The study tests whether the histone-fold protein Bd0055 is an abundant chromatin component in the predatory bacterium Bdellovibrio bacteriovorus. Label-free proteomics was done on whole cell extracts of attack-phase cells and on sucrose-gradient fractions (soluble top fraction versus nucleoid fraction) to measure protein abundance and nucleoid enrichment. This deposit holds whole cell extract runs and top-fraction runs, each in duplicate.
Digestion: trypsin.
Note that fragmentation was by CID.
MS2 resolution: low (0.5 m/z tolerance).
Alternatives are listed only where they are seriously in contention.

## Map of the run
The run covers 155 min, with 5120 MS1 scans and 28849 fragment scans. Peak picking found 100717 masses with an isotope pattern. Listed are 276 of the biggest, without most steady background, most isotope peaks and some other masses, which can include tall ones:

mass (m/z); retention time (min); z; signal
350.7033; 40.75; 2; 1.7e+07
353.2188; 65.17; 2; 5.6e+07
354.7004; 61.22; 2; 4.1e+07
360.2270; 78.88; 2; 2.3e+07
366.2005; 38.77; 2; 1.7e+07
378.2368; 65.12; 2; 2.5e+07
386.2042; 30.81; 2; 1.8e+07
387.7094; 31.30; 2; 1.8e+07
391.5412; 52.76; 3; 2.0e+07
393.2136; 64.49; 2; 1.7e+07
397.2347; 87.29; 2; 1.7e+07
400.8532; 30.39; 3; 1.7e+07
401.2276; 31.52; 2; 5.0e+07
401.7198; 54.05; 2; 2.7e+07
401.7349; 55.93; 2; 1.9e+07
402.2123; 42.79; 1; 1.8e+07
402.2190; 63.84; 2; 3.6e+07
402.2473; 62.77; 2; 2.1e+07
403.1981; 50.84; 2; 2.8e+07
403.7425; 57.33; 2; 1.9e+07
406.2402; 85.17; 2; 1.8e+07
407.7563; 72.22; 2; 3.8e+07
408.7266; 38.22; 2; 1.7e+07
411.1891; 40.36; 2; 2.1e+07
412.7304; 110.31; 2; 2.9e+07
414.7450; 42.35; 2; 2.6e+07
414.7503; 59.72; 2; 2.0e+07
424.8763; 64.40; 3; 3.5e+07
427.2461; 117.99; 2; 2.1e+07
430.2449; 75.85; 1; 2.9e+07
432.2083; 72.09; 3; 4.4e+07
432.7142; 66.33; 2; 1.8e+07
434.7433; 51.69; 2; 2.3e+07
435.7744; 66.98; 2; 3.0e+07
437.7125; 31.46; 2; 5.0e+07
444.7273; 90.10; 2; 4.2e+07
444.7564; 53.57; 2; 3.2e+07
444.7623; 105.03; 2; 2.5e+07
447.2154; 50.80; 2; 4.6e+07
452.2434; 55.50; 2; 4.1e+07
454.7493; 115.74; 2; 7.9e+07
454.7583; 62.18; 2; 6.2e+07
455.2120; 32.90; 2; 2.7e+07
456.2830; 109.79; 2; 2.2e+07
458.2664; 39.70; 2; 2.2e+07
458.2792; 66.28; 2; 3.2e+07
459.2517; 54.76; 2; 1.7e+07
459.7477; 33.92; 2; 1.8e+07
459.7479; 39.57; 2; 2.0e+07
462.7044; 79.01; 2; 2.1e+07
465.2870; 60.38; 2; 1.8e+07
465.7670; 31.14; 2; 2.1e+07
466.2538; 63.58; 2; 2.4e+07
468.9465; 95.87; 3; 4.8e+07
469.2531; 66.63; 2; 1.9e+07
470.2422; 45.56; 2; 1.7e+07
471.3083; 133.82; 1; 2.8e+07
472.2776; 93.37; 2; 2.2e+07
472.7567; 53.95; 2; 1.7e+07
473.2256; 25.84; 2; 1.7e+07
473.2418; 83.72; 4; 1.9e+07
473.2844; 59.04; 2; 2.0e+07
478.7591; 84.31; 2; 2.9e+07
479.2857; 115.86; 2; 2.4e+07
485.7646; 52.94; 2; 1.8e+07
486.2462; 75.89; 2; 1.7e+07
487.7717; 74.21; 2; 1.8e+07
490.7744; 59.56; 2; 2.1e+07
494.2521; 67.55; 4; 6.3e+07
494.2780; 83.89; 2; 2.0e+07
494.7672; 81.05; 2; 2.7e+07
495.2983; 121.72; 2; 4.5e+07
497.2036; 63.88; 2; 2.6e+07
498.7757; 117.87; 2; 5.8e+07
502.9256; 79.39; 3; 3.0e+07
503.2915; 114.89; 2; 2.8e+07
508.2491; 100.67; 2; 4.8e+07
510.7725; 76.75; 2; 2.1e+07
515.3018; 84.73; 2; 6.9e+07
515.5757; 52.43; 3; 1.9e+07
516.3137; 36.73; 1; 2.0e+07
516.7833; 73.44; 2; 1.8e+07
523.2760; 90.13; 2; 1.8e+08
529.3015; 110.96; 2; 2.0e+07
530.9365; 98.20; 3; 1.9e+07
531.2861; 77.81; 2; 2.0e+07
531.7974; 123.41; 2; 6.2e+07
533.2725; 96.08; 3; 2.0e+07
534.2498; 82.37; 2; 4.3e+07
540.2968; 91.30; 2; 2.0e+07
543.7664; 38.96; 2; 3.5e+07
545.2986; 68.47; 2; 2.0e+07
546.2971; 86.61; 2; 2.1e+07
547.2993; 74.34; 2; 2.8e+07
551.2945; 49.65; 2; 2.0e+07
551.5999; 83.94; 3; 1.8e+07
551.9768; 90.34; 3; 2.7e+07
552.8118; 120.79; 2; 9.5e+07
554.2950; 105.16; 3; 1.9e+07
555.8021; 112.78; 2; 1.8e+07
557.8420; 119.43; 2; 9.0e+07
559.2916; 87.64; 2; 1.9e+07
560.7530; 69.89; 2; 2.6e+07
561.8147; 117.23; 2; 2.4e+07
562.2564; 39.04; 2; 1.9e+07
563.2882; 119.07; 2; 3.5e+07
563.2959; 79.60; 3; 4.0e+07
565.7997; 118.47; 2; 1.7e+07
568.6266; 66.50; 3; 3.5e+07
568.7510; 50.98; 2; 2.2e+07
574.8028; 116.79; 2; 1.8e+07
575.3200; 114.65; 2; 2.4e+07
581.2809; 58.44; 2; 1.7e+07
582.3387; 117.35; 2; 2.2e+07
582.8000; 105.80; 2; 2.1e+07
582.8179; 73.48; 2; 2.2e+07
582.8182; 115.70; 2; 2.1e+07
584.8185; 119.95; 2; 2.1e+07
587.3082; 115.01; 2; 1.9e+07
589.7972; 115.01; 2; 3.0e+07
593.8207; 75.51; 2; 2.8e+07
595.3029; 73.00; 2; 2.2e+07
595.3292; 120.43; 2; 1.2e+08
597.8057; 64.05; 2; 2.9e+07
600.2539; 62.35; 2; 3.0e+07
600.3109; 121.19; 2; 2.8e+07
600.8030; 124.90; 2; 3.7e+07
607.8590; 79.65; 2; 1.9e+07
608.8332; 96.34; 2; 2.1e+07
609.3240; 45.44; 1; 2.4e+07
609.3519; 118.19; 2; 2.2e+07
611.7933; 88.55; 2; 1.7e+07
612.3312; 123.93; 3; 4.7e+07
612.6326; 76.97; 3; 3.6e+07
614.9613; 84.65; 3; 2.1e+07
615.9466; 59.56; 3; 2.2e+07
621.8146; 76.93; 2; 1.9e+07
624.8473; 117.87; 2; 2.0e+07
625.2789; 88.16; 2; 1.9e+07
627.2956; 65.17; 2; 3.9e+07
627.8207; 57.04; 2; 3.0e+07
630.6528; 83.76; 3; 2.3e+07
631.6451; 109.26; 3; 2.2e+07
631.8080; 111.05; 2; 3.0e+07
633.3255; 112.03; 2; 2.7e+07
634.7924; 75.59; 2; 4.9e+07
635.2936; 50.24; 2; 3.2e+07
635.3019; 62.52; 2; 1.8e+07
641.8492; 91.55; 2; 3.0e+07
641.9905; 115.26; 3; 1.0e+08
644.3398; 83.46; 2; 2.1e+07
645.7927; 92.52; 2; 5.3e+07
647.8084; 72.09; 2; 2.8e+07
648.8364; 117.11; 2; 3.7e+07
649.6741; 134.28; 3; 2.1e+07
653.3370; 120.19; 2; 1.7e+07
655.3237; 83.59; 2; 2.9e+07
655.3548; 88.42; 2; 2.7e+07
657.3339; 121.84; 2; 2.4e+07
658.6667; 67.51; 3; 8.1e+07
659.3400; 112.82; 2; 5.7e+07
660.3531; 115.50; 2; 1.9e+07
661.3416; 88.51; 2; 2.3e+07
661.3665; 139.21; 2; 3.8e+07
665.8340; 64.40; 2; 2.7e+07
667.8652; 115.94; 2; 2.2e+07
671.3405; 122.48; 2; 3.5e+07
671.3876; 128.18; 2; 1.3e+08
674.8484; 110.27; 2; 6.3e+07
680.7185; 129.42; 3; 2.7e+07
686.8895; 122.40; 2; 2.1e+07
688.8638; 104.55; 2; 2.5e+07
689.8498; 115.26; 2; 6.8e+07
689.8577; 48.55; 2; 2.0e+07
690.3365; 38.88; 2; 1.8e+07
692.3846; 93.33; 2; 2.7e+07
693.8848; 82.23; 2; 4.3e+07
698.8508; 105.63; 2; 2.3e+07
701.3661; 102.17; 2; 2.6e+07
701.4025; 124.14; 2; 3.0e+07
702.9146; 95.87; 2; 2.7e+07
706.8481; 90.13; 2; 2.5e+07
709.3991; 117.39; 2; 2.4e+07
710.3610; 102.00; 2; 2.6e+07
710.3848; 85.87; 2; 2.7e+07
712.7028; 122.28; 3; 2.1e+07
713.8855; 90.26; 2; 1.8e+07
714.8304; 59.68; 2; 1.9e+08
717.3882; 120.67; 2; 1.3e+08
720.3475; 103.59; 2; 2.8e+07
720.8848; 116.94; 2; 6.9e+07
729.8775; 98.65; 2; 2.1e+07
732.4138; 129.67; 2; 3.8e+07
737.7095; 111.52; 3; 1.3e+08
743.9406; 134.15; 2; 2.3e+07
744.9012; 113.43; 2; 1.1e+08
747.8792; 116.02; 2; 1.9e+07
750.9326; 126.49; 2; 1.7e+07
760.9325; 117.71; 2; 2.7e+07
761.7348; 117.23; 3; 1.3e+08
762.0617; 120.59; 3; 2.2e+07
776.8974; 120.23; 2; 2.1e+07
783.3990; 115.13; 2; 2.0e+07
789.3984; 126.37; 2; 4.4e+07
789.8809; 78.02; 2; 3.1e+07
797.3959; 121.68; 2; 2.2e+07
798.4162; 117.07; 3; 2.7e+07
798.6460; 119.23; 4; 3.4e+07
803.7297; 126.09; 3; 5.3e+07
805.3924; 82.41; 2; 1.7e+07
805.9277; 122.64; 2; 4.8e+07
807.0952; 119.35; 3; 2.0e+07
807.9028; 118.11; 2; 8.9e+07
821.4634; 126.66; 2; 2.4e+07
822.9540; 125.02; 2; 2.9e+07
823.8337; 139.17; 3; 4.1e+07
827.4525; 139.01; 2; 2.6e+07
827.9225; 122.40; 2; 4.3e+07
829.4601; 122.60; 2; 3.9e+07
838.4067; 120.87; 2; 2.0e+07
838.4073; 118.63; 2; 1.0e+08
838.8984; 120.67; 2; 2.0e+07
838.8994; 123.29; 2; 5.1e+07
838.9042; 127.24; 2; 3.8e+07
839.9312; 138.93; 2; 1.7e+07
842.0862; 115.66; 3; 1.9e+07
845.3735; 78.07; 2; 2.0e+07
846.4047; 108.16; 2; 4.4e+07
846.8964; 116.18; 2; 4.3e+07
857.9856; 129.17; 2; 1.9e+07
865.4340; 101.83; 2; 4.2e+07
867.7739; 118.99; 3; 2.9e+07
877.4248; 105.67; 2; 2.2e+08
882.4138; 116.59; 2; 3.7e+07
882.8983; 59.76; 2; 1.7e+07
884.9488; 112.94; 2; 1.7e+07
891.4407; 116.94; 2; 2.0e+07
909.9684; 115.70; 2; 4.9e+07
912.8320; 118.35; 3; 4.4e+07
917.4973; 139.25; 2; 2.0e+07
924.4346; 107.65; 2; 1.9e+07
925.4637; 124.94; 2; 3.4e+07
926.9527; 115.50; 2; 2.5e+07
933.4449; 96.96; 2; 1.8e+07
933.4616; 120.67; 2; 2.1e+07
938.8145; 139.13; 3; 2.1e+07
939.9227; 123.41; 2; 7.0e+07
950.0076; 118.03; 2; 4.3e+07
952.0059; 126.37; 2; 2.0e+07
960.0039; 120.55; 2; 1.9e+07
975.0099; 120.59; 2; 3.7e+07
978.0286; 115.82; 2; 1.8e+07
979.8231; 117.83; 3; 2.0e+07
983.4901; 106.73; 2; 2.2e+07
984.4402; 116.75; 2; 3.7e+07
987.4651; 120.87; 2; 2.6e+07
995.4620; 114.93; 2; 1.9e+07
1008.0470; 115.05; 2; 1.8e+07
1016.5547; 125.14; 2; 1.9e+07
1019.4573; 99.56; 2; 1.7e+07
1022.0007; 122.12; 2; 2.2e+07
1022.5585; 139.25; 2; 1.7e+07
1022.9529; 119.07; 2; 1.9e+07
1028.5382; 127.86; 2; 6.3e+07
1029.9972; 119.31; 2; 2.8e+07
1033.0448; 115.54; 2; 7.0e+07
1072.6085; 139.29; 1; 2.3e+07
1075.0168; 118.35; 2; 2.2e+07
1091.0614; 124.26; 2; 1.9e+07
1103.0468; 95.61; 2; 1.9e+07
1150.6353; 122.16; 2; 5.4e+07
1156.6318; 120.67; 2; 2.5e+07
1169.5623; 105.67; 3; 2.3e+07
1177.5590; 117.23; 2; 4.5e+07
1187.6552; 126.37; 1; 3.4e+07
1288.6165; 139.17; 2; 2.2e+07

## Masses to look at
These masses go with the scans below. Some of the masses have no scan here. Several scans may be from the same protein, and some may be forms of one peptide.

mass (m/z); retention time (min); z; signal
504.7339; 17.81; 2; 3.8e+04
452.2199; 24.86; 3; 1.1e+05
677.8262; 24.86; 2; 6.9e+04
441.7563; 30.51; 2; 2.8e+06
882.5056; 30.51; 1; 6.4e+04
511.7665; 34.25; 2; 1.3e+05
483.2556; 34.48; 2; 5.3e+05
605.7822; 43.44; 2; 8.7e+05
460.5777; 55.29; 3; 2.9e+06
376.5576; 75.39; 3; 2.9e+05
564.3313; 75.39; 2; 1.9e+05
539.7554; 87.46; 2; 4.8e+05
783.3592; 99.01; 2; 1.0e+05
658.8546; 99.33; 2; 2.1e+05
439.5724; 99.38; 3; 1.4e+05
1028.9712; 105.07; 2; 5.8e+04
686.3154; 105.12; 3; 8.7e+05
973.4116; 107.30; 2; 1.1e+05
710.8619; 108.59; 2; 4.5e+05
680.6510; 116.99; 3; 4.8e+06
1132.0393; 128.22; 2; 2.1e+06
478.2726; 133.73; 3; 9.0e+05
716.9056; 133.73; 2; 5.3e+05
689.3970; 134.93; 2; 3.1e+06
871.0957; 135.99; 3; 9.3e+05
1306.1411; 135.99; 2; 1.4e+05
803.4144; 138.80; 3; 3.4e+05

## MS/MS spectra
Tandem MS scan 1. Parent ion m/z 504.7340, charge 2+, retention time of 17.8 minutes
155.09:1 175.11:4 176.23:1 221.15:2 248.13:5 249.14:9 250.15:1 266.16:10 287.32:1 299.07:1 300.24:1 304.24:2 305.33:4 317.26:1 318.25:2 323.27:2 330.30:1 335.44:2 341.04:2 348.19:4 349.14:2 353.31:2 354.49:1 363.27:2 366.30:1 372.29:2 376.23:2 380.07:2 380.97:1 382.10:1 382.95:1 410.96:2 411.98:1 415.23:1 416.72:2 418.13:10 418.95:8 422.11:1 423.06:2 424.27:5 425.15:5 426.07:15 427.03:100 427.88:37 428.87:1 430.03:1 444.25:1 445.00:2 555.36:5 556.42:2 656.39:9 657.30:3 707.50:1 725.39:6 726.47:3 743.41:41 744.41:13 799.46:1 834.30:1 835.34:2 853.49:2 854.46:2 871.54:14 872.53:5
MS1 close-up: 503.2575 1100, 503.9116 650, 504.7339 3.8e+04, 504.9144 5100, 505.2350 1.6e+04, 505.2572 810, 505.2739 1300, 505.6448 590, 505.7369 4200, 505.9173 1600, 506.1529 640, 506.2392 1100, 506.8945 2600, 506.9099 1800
Assignments:
y1 +R 175.11
y3 +NE 418.13
y4 +H 555.36
y5 +T 656.39
y6 +S 743.41
y6^2 372.29
y7 +Q 871.54
b2 +HQ 266.16
b3 +S 353.31
y6-18 725.39
b2-18 248.13
b2-17 249.14
y4 iso1 556.42
y5 iso1 657.30
y6 iso1 744.41
y7 iso1 872.53
First choice: HQSTHNER
Chance of being right: 0.99
Not ruled out: none found
From: diguanylate cyclase (Bd1434, Q6MN29)

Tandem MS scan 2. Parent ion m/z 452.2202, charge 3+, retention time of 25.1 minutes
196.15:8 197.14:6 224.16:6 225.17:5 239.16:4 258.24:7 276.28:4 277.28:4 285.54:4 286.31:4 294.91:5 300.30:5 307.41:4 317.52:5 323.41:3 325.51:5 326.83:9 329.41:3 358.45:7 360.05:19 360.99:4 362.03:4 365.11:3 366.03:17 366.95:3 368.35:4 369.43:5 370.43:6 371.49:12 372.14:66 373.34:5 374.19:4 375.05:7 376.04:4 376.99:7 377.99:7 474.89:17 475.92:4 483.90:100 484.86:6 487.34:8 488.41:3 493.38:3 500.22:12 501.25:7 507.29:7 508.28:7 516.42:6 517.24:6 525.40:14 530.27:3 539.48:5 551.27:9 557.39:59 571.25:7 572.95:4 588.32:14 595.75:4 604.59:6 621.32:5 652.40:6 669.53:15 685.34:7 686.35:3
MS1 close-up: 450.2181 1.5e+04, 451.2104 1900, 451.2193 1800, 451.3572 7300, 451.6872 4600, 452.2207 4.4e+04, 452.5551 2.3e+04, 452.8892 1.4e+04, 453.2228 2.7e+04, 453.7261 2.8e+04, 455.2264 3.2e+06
Assignments:
y4 551.27
y5 +T 652.40
y5^2 326.83
y8^2 +EAN 483.90
y9^2 +M[+15.9949] 557.39
y8-18^2 474.89
b4-18 500.22
y9^3 or b3-17 372.14
First choice: QLM[+15.9949]EANTTM[+15.9949]RK
Chance of being right: 0.85
Not ruled out: none found
From: diguanylate cyclase (Bd1434, Q6MN29)

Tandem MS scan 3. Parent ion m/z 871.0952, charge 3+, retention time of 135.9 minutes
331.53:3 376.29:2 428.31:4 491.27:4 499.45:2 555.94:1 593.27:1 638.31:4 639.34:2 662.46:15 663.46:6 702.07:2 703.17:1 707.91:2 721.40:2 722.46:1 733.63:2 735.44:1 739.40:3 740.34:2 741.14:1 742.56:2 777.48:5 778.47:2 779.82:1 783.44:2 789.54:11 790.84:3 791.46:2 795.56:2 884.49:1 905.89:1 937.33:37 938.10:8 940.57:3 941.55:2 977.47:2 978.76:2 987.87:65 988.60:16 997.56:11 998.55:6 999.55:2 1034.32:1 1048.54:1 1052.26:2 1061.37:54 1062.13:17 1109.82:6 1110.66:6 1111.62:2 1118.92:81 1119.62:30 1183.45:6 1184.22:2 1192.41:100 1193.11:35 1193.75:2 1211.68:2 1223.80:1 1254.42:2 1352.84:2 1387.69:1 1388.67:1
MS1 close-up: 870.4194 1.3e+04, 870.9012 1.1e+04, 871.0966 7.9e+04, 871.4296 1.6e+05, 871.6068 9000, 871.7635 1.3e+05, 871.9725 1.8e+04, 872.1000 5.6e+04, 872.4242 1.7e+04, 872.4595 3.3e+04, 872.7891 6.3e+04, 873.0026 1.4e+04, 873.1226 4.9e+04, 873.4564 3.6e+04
Assignments:
y4 428.31
y6 +PH 662.46
y7 +D 777.48
y8 +Y 940.57
y9 +G 997.56
y9^2 499.45
y10 +I 1110.66
y13^2 +IEI 733.63
y14^2 +D 790.84
y16^2 +YE 937.33
y17^2 +T 987.87
y18^2 +F 1061.37
y19^2 +D 1118.92
y20^2 +F 1192.41
b3 +DLF 376.29
b4 +D 491.27
b5 +F 638.31
b6 +T 739.40
y18-18^2 1052.26
b12-18^2 742.56
y20-17^3 or y20-18^3 789.54
b5 iso1 639.34
y6 iso1 663.46
y7 iso1 778.47
y8 iso1 941.55
y9 iso1 998.55
y10 iso1 1111.62
First choice: DLFDFTYEDIEIIGYDPHPAIK
Chance of being right: 0.99
Not ruled out: none found
From: Thymidylate synthase (thyA, Q6MID2)

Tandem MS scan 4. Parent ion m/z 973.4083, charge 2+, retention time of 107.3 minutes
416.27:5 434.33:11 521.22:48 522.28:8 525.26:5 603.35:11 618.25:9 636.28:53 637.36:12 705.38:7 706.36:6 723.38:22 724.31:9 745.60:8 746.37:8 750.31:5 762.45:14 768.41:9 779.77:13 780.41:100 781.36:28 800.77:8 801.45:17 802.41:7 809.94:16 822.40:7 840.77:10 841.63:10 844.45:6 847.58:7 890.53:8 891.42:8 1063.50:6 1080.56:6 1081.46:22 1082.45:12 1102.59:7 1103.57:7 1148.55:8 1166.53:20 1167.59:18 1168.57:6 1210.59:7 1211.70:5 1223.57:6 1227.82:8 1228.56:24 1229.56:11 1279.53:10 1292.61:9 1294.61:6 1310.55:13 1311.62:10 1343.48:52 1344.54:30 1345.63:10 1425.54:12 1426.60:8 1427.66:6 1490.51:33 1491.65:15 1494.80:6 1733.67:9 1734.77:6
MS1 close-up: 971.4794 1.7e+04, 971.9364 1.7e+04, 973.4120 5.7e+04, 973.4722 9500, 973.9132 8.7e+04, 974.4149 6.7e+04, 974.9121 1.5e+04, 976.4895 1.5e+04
Assignments:
y4 434.33
y5 +S 521.22
y6 +N[+0.9840] 636.28
y7 +S 723.38
y8 +G 780.41
y10 +DW 1081.46
y11 +M[+15.9949] 1228.56
y12 +D 1343.48
y13 +F 1490.51
y14^2 +Q 809.94
y15 +D 1733.67
b5 603.35
b9 1166.53
b10 +G 1223.57
b11 +S 1310.55
b12 +N[+0.9840] 1425.54
y4-18 416.27
y6-18 618.25
y7-18 705.38
y10-18 1063.50
y11-18 1210.59
b9-18 1148.55
b11-18 1292.61
y5 iso1 522.28
y6 iso1 637.36
y7 iso1 724.31
y8 iso1 781.36
y10 iso1 1082.45
b9 iso1 1167.59
y11-18 iso1 1211.70
y11 iso1 1229.56
b11 iso1 1311.62
y12 iso1 1344.54
b12 iso1 1426.60
y13 iso1 1491.65
y15 iso1 1734.77
First choice: LVDQFDM[+15.9949]DWGSN[+0.9840]SGTEK
Chance of being right: 0.98
Not ruled out: none found
From: diguanylate cyclase (Bd1434, Q6MN29)

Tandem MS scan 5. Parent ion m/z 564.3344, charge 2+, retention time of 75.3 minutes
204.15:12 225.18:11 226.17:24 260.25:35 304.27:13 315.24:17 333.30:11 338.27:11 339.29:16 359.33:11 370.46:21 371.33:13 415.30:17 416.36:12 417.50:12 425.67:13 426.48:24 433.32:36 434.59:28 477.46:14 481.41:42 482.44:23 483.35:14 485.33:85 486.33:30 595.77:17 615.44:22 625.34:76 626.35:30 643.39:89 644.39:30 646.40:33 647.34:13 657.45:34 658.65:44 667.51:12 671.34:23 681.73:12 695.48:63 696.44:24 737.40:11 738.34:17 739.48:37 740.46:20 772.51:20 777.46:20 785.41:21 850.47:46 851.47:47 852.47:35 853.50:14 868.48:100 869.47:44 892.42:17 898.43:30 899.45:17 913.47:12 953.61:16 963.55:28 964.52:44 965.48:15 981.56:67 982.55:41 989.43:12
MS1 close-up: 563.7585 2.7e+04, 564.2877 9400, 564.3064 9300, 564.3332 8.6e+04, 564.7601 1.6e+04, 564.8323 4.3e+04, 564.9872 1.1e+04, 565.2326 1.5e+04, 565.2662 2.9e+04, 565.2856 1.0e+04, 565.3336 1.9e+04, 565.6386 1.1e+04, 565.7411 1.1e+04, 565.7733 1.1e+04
Assignments:
y2 +LK 260.25
y4 +PQ 485.33
y6 +PL 695.48
y7 +R 851.47
y7^2 426.48
b3 +EFR 433.32
b5 +PL 643.39
b7 +PQ 868.48
b8 +L 981.56
b3-18 415.30
b5-18 625.34
b7-18 850.47
b8-18 963.55
a8 953.61
y4 iso1 486.33
b5-18 iso1 626.35
b5 iso1 644.39
y6 iso1 696.44
b7 iso1 869.47
b8 iso1 982.55
First choice: EFRPLPQLK
Chance of being right: 0.98
Not ruled out: none found
From: Thymidylate synthase (thyA, Q6MID2)

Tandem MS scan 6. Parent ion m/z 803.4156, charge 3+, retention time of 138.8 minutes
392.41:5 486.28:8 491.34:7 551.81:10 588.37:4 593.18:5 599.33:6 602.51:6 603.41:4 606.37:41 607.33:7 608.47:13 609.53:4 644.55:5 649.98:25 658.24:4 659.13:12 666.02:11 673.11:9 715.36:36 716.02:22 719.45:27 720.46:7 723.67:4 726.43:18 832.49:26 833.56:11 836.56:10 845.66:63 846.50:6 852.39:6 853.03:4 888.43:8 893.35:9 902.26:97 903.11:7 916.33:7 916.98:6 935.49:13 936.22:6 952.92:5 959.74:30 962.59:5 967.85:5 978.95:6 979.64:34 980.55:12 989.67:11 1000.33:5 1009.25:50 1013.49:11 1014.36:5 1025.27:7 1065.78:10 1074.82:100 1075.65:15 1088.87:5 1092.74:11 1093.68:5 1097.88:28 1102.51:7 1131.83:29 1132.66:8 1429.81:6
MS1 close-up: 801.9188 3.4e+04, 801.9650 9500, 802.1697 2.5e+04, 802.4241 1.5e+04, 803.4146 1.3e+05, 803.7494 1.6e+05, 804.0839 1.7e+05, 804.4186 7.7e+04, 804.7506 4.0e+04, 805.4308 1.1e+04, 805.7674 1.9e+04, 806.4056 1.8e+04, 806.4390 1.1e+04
Assignments:
y3 +MNK 392.41
y4 +V 491.34
y5 +D 606.37
y6 +L 719.45
y7 +I 832.49
y8 +F 979.64
y9 +L 1092.74
y19^2 1097.88
b10 1102.51
b10^2 551.81
b11^2 +T 602.51
b12^2 +L 659.13
b13 +L 1429.81
b13^2 715.36
b15^2 +FI 845.66
b16^2 +L 902.26
b17^2 +D 959.74
b18^2 +V 1009.25
b19^2 +M 1074.82
b20^2 +N 1131.83
y5-18 588.37
y8-17 962.59
b6-18 599.33
b12-18^2 649.98
b15-18^2 836.56
b19-18^2 1065.78
b9-18 or y17^2 1013.49
y5 iso1 607.33
y6 iso1 720.46
y7 iso1 833.56
y8 iso1 980.55
y9 iso1 1093.68
First choice: DVPAM[+15.9949]SEERATLLFILDVMNK
Chance of being right: 0.99
Not ruled out: none found
From: diguanylate cyclase (Bd1434, Q6MN29)

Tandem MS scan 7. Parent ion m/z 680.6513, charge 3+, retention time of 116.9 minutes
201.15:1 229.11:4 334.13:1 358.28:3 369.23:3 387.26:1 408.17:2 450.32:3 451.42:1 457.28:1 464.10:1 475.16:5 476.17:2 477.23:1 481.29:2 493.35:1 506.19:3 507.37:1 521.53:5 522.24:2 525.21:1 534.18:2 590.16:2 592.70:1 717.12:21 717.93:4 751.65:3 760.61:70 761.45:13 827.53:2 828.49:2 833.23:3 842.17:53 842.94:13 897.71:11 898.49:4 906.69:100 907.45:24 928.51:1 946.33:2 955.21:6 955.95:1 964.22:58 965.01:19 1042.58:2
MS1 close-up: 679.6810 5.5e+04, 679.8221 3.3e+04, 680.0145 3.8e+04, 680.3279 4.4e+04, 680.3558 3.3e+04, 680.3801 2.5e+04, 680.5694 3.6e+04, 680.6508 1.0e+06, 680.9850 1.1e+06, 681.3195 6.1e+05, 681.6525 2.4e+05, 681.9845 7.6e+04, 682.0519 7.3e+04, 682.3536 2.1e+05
Assignments:
y3 +FKR 450.32
y6 +FDD 827.53
y8 +NT 1042.58
y8^2 522.24
y11^2 +YVQ 717.12
y12^2 +S 760.61
y13^2 +Y 842.17
y14^2 +E 906.69
y15^2 +D 964.22
b2 +ID 229.11
b3 +E 358.28
y12-18^2 751.65
y13-18^2 833.23
y14-18^2 897.71
y15-18^2 955.21
y3 iso1 451.42
y6 iso1 828.49
First choice: IDEYSYVQNTFDDFKR
Chance of being right: 0.99
Not ruled out: none found
From: diguanylate cyclase (Bd1434, Q6MN29)

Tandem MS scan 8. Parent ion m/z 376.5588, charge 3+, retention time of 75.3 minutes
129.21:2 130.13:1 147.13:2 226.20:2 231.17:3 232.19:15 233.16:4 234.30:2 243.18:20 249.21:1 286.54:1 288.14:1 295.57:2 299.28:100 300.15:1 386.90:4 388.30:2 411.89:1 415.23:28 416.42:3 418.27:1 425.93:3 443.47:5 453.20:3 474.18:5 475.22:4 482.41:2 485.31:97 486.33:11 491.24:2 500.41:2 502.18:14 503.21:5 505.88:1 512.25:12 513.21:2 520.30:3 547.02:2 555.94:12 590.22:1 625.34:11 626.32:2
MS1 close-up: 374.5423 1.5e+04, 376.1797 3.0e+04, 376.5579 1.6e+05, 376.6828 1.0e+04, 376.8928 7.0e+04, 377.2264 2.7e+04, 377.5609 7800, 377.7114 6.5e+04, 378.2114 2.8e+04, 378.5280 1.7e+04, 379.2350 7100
Assignments:
y4 485.31
y5^2 +L 299.28
b3-18 415.23
b4-18 512.25
b5-18 625.34
b8-18^2 482.41
y4^2 or y2-17 243.18
b3-18 iso1 416.42
y4 iso1 486.33
b4-18 iso1 513.21
First choice: EFRPLPQLK
Chance of being right: 0.99
Not ruled out: none found
From: Thymidylate synthase (thyA, Q6MID2)

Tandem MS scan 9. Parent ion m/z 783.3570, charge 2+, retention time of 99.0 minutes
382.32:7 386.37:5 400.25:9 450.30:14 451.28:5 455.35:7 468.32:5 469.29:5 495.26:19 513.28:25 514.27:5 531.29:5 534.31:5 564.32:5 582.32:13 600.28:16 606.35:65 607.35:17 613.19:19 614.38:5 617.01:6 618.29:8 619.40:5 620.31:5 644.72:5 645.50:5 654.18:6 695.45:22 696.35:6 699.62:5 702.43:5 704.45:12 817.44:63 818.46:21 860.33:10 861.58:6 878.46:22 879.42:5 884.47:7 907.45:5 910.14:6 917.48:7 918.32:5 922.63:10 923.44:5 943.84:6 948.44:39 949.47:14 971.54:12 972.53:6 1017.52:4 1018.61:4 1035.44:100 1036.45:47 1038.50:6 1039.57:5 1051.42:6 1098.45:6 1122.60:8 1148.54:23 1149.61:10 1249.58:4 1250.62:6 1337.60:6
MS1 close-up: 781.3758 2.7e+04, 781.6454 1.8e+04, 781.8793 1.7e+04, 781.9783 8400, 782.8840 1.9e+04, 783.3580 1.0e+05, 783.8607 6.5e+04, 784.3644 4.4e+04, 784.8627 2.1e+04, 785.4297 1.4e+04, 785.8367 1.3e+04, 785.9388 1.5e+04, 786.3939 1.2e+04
Assignments:
y3 +QM[+15.9949]R 450.30
y4 +Y 613.19
y6 +FG 817.44
y7 +M 948.44
y8 +S 1035.44
y9 +I 1148.54
y10 +T 1249.58
y12^2 +TG 704.45
b6 531.29
b7 +S 618.29
y8-18 1017.52
y12-18^2 695.45
b5-18 400.25
b6-18 513.28
b7-18 600.28
b9-18 878.46
b11-18 1098.45
y3 iso1 451.28
y4 iso1 614.38
y6 iso1 818.46
b9-18 iso1 879.42
y7 iso1 949.47
y8 iso1 1036.45
y9 iso1 1149.61
First choice: TGTGTISMFGYQM[+15.9949]R
Chance of being right: 0.99
Not ruled out: none found
From: Thymidylate synthase (thyA, Q6MID2)

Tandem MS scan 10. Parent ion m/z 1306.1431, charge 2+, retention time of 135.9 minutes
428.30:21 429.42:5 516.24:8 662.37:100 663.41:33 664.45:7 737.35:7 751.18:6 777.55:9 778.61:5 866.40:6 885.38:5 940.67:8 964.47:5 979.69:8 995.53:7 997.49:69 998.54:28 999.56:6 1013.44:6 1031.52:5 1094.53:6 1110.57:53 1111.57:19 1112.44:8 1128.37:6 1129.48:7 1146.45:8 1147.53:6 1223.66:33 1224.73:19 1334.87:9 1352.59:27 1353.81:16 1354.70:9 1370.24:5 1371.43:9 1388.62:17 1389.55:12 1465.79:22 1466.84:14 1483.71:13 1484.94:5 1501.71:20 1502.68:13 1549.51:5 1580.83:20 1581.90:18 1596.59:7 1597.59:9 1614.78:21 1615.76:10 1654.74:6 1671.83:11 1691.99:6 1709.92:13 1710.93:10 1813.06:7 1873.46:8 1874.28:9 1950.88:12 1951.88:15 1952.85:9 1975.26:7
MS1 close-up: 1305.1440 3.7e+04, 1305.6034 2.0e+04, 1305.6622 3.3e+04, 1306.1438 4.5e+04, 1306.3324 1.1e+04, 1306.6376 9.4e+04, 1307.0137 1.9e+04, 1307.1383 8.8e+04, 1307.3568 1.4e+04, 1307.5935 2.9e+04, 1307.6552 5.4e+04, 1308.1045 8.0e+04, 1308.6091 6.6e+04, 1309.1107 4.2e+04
Same neutral mass as scan 3, at another charge and at about the same time. Recurring here: that scan's y4, y6, y7, y8, y9 and y10.
Assignments:
y4 428.30
y6 +PH 662.37
y7 +D 777.55
y8 +Y 940.67
y9 +G 997.49
y10 +I 1110.57
y11 +I 1223.66
y12 +E 1352.59
y13 +I 1465.79
y14 +D 1580.83
y15 +E 1709.92
b8 1031.52
b9 +D 1146.45
b11 +IE 1388.62
b12 +I 1501.71
b13 +I 1614.78
b14 +G 1671.83
y15-18 1691.99
b7-17 885.38
b8-18 1013.44
b9-18 1128.37
b9-17 1129.48
b12-18 1483.71
b14-17 1654.74
y4 iso1 429.42
y6 iso1 663.41
y7 iso1 778.61
y9 iso1 998.54
y10 iso1 1111.57
b9 iso1 1147.53
y11 iso1 1224.73
b11 iso1 1389.55
y13 iso1 1466.84
b12 iso1 1502.68
y14 iso1 1581.90
b13 iso1 1615.76
y15 iso1 1710.93
First choice: DLFDFTYEDIEIIGYDPHPAIK
Chance of being right: 0.99
Not ruled out: none found
From: Thymidylate synthase (thyA, Q6MID2)

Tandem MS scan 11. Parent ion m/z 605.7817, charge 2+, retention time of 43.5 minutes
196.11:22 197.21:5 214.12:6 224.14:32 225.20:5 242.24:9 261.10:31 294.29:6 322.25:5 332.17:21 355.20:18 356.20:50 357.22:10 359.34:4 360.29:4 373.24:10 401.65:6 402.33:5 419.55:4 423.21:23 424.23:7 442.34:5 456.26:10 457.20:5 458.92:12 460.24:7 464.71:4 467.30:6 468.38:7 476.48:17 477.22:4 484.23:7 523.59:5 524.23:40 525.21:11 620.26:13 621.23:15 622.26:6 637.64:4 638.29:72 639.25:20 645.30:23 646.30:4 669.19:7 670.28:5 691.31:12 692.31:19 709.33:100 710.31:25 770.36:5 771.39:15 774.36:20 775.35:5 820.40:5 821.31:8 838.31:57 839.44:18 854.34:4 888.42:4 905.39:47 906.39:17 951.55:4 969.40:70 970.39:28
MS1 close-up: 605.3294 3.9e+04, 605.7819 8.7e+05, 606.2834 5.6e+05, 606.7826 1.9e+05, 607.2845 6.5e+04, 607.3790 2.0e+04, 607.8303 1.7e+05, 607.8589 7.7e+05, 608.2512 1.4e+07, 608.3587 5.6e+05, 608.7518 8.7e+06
Assignments:
y2 +M[+15.9949]R 322.25
y3 +T 423.21
y4 +T 524.23
y5 +N 638.29
y6 +A 709.33
y7 +E 838.31
y8 +M 969.40
b2 +QL 242.24
b3 +M 373.24
y5-18 620.26
y5-17 621.23
y6-18 691.31
y6-17 692.31
y7-18 820.40
y7-17 821.31
b2-18 224.14
b3-18 355.20
b3-17 356.20
b4-18 484.23
b6-18 669.19
b7-18 770.36
b7-17 771.39
a2 214.12
b3-17 iso1 357.22
y3 iso1 424.23
y4 iso1 525.21
y5-17 iso1 622.26
y5 iso1 639.25
y6 iso1 710.31
y7 iso1 839.44
y8 iso1 970.39
First choice: QLMEANTTM[+15.9949]R
Chance of being right: 0.99
Not ruled out: none found
From: diguanylate cyclase (Bd1434, Q6MN29)

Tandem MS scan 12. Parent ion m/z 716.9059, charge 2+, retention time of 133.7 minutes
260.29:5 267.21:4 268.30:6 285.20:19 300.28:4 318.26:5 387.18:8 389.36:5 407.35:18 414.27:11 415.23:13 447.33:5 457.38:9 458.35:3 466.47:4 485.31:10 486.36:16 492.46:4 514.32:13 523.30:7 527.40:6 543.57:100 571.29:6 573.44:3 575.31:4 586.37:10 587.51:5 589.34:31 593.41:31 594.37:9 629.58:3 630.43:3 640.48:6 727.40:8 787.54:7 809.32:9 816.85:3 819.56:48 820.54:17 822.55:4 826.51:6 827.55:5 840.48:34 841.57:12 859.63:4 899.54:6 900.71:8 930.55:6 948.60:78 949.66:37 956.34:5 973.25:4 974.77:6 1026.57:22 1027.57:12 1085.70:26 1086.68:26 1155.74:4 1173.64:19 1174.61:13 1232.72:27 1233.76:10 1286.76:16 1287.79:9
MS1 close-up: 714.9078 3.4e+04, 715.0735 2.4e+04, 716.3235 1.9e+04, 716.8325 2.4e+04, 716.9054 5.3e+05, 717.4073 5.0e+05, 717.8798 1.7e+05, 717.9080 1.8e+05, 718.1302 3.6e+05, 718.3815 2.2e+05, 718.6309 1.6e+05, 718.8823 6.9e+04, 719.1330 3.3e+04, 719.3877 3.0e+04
Assignments:
y2 +LK 260.29
y3 +F 407.35
y4 +W 593.41
y6 +LL 819.56
y7 +E 948.60
y8 +H 1085.70
y8^2 543.57
y9 +F 1232.72
b4 485.31
b6 +EL 727.40
b7 +L 840.48
b8 +W 1026.57
b9 +F 1173.64
b10 +L 1286.76
y3-18 389.36
y4-18 575.31
y7-18 930.55
b7-18 822.55
b9-18 1155.74
a4 457.38
a5 586.37
y4 iso1 594.37
y6 iso1 820.54
b7 iso1 841.57
y7 iso1 949.66
b8 iso1 1027.57
b9 iso1 1174.61
y9 iso1 1233.76
b10 iso1 1287.79
First choice: SIFHELLWFLK
Chance of being right: 0.99
Not ruled out: none found
From: Thymidylate synthase (thyA, Q6MID2)

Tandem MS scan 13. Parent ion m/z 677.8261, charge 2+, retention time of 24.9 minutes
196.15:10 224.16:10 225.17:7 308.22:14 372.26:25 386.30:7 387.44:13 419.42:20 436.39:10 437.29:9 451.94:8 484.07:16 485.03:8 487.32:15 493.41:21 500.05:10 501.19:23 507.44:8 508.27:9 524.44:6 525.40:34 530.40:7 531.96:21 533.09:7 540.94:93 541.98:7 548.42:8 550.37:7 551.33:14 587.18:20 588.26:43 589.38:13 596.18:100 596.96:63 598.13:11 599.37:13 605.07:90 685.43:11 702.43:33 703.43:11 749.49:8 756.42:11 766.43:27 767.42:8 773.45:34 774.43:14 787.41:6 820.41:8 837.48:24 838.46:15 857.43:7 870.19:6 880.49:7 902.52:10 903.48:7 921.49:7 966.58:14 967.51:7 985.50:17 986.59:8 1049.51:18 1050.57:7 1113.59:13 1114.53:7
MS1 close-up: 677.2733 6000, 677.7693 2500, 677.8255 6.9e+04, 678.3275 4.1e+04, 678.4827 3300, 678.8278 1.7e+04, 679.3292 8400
Assignments:
y4 551.33
y6 +NT 766.43
y7 +A 837.48
y7^2 419.42
y8 +E 966.58
y8^2 484.07
y9 +M[+15.9949] 1113.59
y6-17 749.49
y7-17 820.41
y9-18^2 548.42
b2-18 224.16
b3-17 372.26
b4-17 501.19
b6-18 685.43
b7-17 787.41
b10^2 or y10-18^2 605.07
y6 iso1 767.42
y7 iso1 838.46
y8 iso1 967.51
y9 iso1 1114.53
First choice: QLM[+15.9949]EANTTM[+15.9949]RK
Chance of being right: 0.90
Not ruled out: none found
From: diguanylate cyclase (Bd1434, Q6MN29)

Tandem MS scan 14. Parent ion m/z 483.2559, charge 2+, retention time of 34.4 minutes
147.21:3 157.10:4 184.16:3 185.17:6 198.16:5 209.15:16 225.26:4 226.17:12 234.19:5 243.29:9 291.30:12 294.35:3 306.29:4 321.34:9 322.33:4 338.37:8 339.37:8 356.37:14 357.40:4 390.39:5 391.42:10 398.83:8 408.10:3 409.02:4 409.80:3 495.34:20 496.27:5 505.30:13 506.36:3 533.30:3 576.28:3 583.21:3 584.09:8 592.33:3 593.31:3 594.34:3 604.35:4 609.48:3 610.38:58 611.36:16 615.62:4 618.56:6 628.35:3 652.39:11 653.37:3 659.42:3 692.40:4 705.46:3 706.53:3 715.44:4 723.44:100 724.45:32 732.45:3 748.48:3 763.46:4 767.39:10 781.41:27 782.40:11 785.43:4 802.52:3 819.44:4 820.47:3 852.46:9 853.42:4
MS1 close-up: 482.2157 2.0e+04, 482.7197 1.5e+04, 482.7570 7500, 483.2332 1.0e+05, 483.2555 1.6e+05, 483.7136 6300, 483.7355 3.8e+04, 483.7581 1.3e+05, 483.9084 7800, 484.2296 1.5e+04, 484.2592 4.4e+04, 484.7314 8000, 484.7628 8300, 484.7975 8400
Assignments:
y1 +K 147.21
y2 +S 234.19
y4 +NF 495.34
y5 +D 610.38
y6 +L 723.44
b2 +NK 243.29
b3 +L 356.37
b6 +DNF 732.45
b7 +S 819.44
y5-18 592.33
y5-17 593.31
y6-18 705.46
b2-18 225.26
b2-17 226.17
b3-18 338.37
b3-17 339.37
b6-17 715.44
b7-17 802.52
b3 iso1 357.40
y4 iso1 496.27
y5 iso1 611.36
y6 iso1 724.45
First choice: NKLDNFSK
Chance of being right: 0.98
Not ruled out: none found
From: diguanylate cyclase (Bd1434, Q6MN29)

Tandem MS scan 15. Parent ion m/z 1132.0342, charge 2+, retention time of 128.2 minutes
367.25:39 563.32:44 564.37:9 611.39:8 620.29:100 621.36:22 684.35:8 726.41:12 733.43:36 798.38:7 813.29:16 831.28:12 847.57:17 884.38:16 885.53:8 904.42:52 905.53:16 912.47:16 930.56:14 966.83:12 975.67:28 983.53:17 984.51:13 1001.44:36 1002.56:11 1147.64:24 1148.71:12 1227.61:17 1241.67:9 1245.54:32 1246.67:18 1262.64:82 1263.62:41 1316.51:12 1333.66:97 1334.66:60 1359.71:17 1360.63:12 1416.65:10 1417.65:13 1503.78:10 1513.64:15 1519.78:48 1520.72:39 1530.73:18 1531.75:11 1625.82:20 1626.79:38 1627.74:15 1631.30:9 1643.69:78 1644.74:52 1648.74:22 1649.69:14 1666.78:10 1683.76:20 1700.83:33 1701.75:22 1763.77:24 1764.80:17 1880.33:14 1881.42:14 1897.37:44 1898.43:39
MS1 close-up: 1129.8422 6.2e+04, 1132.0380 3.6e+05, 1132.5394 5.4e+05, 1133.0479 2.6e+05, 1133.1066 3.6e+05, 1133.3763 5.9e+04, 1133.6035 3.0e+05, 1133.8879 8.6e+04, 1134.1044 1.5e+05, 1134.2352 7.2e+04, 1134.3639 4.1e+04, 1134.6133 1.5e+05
Assignments:
y3 +YGK 367.25
y5 +PV 563.32
y6 +G 620.29
y7 +L 733.43
y8 +N 847.57
y9 +G 904.42
y11 +EN 1147.64
y12 +D 1262.64
y13 +A 1333.66
y14 +W 1519.78
y15 +E 1648.74
y16 +D 1763.77
y17^2 +W 975.67
b7 930.56
b8 +A 1001.44
b10 +DE 1245.54
b11 +N 1359.71
b12 +G 1416.65
b13 +N 1530.73
b14 +L 1643.69
b15 +G 1700.83
y13-17 1316.51
b6-18 726.41
b7-18 912.47
b8-18 983.53
b10-18 1227.61
b13-17 1513.64
b14-18 1625.82
b15-17 1683.76
y5 iso1 564.37
y6 iso1 621.36
y9 iso1 905.53
b8-18 iso1 984.51
b8 iso1 1002.56
y11 iso1 1148.71
b10 iso1 1246.67
y12 iso1 1263.62
y13 iso1 1334.66
b11 iso1 1360.63
y14 iso1 1520.72
b13 iso1 1531.75
b14 iso1 1644.74
y15 iso1 1649.69
b15 iso1 1701.75
y16 iso1 1764.80
First choice: VTIWDEWADENGNLGPVYGK
Chance of being right: 0.99
Not ruled out: none found
From: Thymidylate synthase (thyA, Q6MID2)

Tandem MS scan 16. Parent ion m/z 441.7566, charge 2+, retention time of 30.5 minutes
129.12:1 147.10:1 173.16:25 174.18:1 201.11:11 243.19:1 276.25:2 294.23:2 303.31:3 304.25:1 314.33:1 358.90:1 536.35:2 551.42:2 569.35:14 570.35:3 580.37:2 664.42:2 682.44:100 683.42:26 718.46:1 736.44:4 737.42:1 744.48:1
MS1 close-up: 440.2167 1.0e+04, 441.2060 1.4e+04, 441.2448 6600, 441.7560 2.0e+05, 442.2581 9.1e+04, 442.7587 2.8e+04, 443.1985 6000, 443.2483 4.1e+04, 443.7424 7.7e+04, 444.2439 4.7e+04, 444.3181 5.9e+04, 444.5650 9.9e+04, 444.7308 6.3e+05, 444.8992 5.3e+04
Assignments:
y3 +GVK 303.31
y5 +EH 569.35
y6 +L 682.44
b2 +TV 201.11
b5 +LEH 580.37
b7 +GV 736.44
y6-18 664.42
a2 173.16
y5 iso1 570.35
y6 iso1 683.42
b7 iso1 737.42
First choice: TVLEHGVK
Chance of being right: 0.99
Not ruled out: none found
From: Thymidylate synthase (thyA, Q6MID2)

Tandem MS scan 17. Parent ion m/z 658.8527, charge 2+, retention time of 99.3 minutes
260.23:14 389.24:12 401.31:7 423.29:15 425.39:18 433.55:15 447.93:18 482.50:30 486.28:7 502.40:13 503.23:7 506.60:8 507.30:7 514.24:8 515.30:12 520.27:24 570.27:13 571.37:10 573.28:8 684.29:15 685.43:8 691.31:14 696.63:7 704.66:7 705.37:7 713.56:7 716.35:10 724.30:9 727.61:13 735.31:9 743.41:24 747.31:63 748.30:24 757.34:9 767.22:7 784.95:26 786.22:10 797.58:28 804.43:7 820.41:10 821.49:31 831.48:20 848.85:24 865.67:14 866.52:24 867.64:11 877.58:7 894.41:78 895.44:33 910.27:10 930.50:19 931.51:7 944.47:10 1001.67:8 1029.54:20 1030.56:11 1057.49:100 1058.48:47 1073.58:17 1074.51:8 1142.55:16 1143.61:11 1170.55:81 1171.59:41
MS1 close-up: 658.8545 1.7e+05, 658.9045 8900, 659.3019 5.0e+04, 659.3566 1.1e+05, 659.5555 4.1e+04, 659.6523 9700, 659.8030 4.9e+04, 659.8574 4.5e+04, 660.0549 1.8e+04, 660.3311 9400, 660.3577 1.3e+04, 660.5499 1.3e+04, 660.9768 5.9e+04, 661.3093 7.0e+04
Assignments:
y2 +LK 260.23
y3 +Y 423.29
y4 +F 570.27
y5 +N 684.29
y7 +FI 944.47
y8 +E 1073.58
b4 520.27
b6 +IN 747.31
b7 +F 894.41
b8 +Y 1057.49
b9 +L 1170.55
a8 1029.54
a9 1142.55
y5 iso1 685.43
b6 iso1 748.30
b7 iso1 895.44
b8 iso1 1058.48
y8 iso1 1074.51
b9 iso1 1171.59
First choice: SREFINFYLK
Chance of being right: 0.99
Not ruled out: none found
From: diguanylate cyclase (Bd1434, Q6MN29)

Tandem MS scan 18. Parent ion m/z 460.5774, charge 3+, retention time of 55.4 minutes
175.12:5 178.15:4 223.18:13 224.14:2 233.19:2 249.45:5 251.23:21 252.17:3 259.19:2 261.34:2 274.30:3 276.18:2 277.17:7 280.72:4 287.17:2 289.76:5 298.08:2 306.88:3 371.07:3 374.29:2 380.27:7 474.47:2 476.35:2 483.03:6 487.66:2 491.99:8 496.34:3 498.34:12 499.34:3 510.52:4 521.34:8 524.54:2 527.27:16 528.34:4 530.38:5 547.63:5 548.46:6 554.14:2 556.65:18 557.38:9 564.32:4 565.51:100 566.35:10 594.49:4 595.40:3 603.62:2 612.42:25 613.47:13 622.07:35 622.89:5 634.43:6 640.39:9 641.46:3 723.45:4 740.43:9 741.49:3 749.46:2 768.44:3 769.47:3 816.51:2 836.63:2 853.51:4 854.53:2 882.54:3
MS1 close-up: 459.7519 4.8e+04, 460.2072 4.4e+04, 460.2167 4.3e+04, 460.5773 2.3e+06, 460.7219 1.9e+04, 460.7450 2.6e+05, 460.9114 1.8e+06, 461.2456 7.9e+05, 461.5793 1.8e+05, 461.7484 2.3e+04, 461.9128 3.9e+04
Assignments:
y1 +R 175.12
y2 +V 274.30
y4 +HS 498.34
y5 +N 612.42
y5^2 306.88
y6 +Q 740.43
y7 +I 853.51
y8^2 +E 491.99
y9^2 +F 565.51
y10^2 +L 622.07
b2 +HL 251.23
b4 +FE 527.27
b5 +I 640.39
b6 +Q 768.44
b7 +N 882.54
b3-18 380.27
a2 223.18
b4 iso1 528.34
y5 iso1 613.47
b5 iso1 641.46
y6 iso1 741.49
y7 iso1 854.53
First choice: HLFEIQNHSVR
Chance of being right: 0.99
Not ruled out: none found
From: diguanylate cyclase (Bd1434, Q6MN29)

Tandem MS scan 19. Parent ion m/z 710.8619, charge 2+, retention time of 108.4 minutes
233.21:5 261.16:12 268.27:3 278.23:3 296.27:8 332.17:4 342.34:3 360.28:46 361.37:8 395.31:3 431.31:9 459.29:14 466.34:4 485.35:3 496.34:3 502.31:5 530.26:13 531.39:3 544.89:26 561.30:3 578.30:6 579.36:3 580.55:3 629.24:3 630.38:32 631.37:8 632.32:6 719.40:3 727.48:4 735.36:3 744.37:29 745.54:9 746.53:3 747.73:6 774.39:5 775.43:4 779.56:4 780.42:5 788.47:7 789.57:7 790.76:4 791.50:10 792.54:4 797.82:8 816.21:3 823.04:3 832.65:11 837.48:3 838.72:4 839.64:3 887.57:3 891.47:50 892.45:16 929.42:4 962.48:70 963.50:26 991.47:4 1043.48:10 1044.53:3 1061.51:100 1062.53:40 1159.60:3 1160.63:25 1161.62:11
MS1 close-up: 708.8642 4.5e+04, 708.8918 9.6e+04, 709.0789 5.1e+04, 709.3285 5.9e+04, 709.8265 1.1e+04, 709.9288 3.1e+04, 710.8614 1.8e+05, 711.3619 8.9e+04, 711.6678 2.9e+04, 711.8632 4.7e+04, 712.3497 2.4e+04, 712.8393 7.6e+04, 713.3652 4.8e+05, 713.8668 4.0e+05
Assignments:
y6 630.38
y7 +N 744.37
y8 +F 891.47
y9 +A 962.48
y10 +V 1061.51
y11 +V 1160.63
b2 +M[+15.9949]L 261.16
b3 +V 360.28
b4 +V 459.29
b5 +A 530.26
b7 +FN 791.50
b11 1159.60
b3-18 342.34
b7-17 774.39
b10-17 1043.48
a2 233.21
a3 332.17
a4 431.31
a5 502.31
y6 iso1 631.37
y7 iso1 745.54
b7 iso1 792.54
y8 iso1 892.45
y9 iso1 963.50
y10 iso1 1062.53
y11 iso1 1161.62
First choice: M[+15.9949]LVVAFNPGDVDK
Chance of being right: 0.99
Not ruled out: none found
From: Thymidylate synthase (thyA, Q6MID2)

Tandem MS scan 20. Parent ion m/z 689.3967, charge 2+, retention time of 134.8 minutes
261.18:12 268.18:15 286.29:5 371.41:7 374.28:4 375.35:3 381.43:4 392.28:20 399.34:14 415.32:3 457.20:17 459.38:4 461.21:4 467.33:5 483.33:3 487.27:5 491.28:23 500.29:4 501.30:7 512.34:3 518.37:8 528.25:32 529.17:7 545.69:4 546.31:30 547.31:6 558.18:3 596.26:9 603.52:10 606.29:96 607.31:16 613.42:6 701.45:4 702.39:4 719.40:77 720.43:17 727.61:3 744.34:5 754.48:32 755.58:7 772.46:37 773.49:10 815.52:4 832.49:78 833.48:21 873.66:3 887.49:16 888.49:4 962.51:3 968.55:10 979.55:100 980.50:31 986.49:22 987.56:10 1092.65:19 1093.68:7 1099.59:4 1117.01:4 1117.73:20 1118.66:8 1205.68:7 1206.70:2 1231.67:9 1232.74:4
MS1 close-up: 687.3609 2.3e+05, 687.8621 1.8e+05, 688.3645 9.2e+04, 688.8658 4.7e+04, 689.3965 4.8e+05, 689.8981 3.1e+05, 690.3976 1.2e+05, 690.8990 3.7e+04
Compared with scan 6, the neutral mass is about 1030.45 Da lighter. The peaks in common include scan 6's y3, y4, y5, y6, y7, y8 and y9. Shifted by that mass: scan 6's b13 to 399.34 (b4 here).
Assignments:
y2 +NK 261.18
y3 +M 392.28
y4 +V 491.28
y5 +D 606.29
y6 +L 719.40
y7 +I 832.49
y8 +F 979.55
y9 +L 1092.65
y10 +L 1205.68
y10^2 603.52
b3 +ATL 286.29
b4 +L 399.34
b5 +F 546.31
b7 +IL 772.46
b8 +D 887.49
b9 +V 986.49
b10 +M 1117.73
b11 +N 1231.67
y3-18 374.28
y6-18 701.45
y6-17 702.39
y7-17 815.52
y8-17 962.51
b3-18 268.18
b5-18 528.25
b7-18 754.48
b9-18 968.55
b10-18 1099.59
a4 371.41
a5 518.37
b5-18 iso1 529.17
b5 iso1 547.31
y5 iso1 607.31
y6 iso1 720.43
b7-18 iso1 755.58
b7 iso1 773.49
y7 iso1 833.48
b8 iso1 888.49
y8 iso1 980.50
b9 iso1 987.56
y9 iso1 1093.68
b10 iso1 1118.66
y10 iso1 1206.70
b11 iso1 1232.74
First choice: ATLLFILDVMNK
Chance of being right: 0.99
Not ruled out: none found
From: diguanylate cyclase (Bd1434, Q6MN29)

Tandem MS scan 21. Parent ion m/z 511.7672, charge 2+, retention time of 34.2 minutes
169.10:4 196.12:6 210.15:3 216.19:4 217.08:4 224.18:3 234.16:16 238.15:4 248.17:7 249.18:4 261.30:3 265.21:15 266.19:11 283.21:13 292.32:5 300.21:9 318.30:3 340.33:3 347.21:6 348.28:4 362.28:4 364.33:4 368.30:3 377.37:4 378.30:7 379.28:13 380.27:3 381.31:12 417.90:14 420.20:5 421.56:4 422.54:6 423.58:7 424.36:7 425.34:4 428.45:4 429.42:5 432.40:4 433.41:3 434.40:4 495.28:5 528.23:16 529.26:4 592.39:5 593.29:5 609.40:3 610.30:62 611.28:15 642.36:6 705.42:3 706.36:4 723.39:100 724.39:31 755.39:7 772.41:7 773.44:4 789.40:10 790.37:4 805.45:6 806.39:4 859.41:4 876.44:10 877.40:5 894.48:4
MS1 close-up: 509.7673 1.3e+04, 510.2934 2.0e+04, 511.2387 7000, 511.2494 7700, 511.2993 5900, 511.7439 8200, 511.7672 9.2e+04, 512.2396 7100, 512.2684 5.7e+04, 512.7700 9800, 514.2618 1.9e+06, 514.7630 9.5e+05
Relative to scan 14, this peptide measures about 57.02 Da heavier. The peaks in common include that scan's y2, y4, y5 and y6. Moved by the same mass: that scan's b2 to 300.21, b6 to 789.40, b7 to 876.44.
Assignments:
y2 +SK 234.16
y3 +F 381.31
y4 +N 495.28
y5 +D 610.30
y6 +L 723.39
b2 +NK[+57.0215] 300.21
b4 +LD 528.23
b5 +N 642.36
b6 +F 789.40
b7 +S 876.44
y2-18 216.19
y5-18 592.39
y6-18 705.42
y6-17 706.36
b2-17 283.21
b6-17 772.41
b7-17 859.41
b4 iso1 529.26
y5 iso1 611.28
y6 iso1 724.39
b6-17 iso1 773.44
b6 iso1 790.37
b7 iso1 877.40
First choice: NK[+57.0215]LDNFSK
Chance of being right: 0.75
Not ruled out: none found
From: diguanylate cyclase (Bd1434, Q6MN29), if the peptide is right

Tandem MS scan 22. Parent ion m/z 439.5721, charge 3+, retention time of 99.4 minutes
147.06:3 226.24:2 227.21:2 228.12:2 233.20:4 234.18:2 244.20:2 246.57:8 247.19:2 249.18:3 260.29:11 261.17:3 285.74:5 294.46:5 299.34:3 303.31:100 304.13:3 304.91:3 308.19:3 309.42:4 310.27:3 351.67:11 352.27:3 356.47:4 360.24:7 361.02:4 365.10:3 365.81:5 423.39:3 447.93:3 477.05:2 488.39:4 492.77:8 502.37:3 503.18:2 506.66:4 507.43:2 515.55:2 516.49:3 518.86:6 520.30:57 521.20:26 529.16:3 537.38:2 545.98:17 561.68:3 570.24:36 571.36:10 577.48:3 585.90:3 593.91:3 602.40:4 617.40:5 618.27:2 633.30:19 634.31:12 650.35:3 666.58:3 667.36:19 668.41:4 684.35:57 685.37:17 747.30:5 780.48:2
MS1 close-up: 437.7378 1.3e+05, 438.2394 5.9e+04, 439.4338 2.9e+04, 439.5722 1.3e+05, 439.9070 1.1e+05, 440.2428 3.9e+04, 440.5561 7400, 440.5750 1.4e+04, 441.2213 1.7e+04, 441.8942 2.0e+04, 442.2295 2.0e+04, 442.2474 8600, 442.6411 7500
Same neutral mass as scan 17, at another charge and at about the same time. Shared peaks include that scan's b4, b6, y2, y4 and y5.
Assignments:
y1 +K 147.06
y2 +L 260.29
y4 +FY 570.24
y5 +N 684.35
b2 +SR 244.20
b4 +EF 520.30
b5 +I 633.30
b6 +N 747.30
y5-17 667.36
b4 iso1 521.20
y4 iso1 571.36
y5-17 iso1 668.41
y5 iso1 685.37
First choice: SREFINFYLK
Chance of being right: 0.99
Not ruled out: none found
From: diguanylate cyclase (Bd1434, Q6MN29)

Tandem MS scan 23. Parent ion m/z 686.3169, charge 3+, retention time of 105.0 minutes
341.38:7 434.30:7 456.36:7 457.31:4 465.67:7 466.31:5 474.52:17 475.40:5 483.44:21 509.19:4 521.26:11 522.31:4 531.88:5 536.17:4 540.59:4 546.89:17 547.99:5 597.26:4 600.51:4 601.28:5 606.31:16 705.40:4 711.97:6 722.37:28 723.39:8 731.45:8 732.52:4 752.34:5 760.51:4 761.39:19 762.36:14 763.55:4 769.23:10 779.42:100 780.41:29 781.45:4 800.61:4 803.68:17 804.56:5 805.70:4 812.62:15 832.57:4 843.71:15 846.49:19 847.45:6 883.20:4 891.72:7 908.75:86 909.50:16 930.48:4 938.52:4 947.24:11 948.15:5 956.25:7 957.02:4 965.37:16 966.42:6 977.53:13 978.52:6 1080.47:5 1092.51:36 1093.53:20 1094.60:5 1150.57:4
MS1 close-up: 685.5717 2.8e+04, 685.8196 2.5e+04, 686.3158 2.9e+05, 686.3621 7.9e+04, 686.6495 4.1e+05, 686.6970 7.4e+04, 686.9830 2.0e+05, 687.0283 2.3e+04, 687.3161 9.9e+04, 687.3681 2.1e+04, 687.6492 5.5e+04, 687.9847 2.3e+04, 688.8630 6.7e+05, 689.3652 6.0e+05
Assignments:
y4 434.30
y5 +S 521.26
y7 +SN 722.37
y8 +G 779.42
y9^2 +W 483.44
y10 +D 1080.47
y11^2 +M 606.31
y16^2 908.75
b3 +KLV 341.38
b4 +D 456.36
b6 +QF 731.45
b7 +D 846.49
b8 +M 977.53
b9 +D 1092.51
b9^2 546.89
b12^2 +WGS 711.97
b13^2 +N 769.23
b14^2 +S 812.62
y8-18 761.39
y9 or y17^2 965.37
y5 iso1 522.31
y7 iso1 723.39
b6 iso1 732.52
y8 iso1 780.41
b7 iso1 847.45
b8 iso1 978.52
b9 iso1 1093.53
First choice: KLVDQFDMDWGSNSGTEK
Chance of being right: 0.99
Not ruled out: none found
From: diguanylate cyclase (Bd1434, Q6MN29)

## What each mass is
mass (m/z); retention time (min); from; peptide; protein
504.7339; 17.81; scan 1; HQSTHNER; diguanylate cyclase (Q6MN29)
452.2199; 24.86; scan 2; QLM[+15.9949]EANTTM[+15.9949]RK; diguanylate cyclase (Q6MN29)
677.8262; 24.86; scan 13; QLM[+15.9949]EANTTM[+15.9949]RK; diguanylate cyclase (Q6MN29)
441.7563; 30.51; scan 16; TVLEHGVK; thyA
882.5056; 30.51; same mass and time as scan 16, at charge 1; TVLEHGVK; thyA
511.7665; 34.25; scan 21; NK[+57.0215]LDNFSK (uncertain); diguanylate cyclase (Q6MN29), if the peptide is right
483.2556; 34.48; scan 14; NKLDNFSK; diguanylate cyclase (Q6MN29)
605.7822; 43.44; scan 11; QLMEANTTM[+15.9949]R; diguanylate cyclase (Q6MN29)
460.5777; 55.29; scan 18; HLFEIQNHSVR; diguanylate cyclase (Q6MN29)
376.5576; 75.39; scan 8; EFRPLPQLK; thyA
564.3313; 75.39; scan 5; EFRPLPQLK; thyA
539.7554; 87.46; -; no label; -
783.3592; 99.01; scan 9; TGTGTISMFGYQM[+15.9949]R; thyA
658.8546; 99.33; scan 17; SREFINFYLK; diguanylate cyclase (Q6MN29)
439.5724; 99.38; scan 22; SREFINFYLK; diguanylate cyclase (Q6MN29)
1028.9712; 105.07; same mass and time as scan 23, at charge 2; KLVDQFDMDWGSNSGTEK; diguanylate cyclase (Q6MN29)
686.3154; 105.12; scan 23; KLVDQFDMDWGSNSGTEK; diguanylate cyclase (Q6MN29)
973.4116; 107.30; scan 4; LVDQFDM[+15.9949]DWGSN[+0.9840]SGTEK; diguanylate cyclase (Q6MN29)
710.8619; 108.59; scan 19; M[+15.9949]LVVAFNPGDVDK; thyA
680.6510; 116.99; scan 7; IDEYSYVQNTFDDFKR; diguanylate cyclase (Q6MN29)
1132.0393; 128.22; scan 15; VTIWDEWADENGNLGPVYGK; thyA
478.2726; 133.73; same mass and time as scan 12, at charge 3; SIFHELLWFLK; thyA
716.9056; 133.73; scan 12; SIFHELLWFLK; thyA
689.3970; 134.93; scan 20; ATLLFILDVMNK; diguanylate cyclase (Q6MN29)
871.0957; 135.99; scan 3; DLFDFTYEDIEIIGYDPHPAIK; thyA
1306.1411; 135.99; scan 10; DLFDFTYEDIEIIGYDPHPAIK; thyA
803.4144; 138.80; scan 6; DVPAM[+15.9949]SEERATLLFILDVMNK; diguanylate cyclase (Q6MN29)

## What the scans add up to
- Scans 1, 2, 4, 6, 7, 11, 13, 14, 17, 18, 20, 22 and 23: 11 peptides of diguanylate cyclase (Bd1434, Q6MN29). These scans cover residues 46-63, 66-97, 101-108, 134-149, 195-212 and 230-240 of its 408 residues. Scan 21 may belong here too.
- Scans 3, 5, 8, 9, 10, 12, 15, 16 and 19: 7 peptides of Thymidylate synthase (thyA, Q6MID2). These scans cover residues 10-17, 22-35, 54-64, 77-96, 128-140, 223-231 and 238-259 of its 264 residues.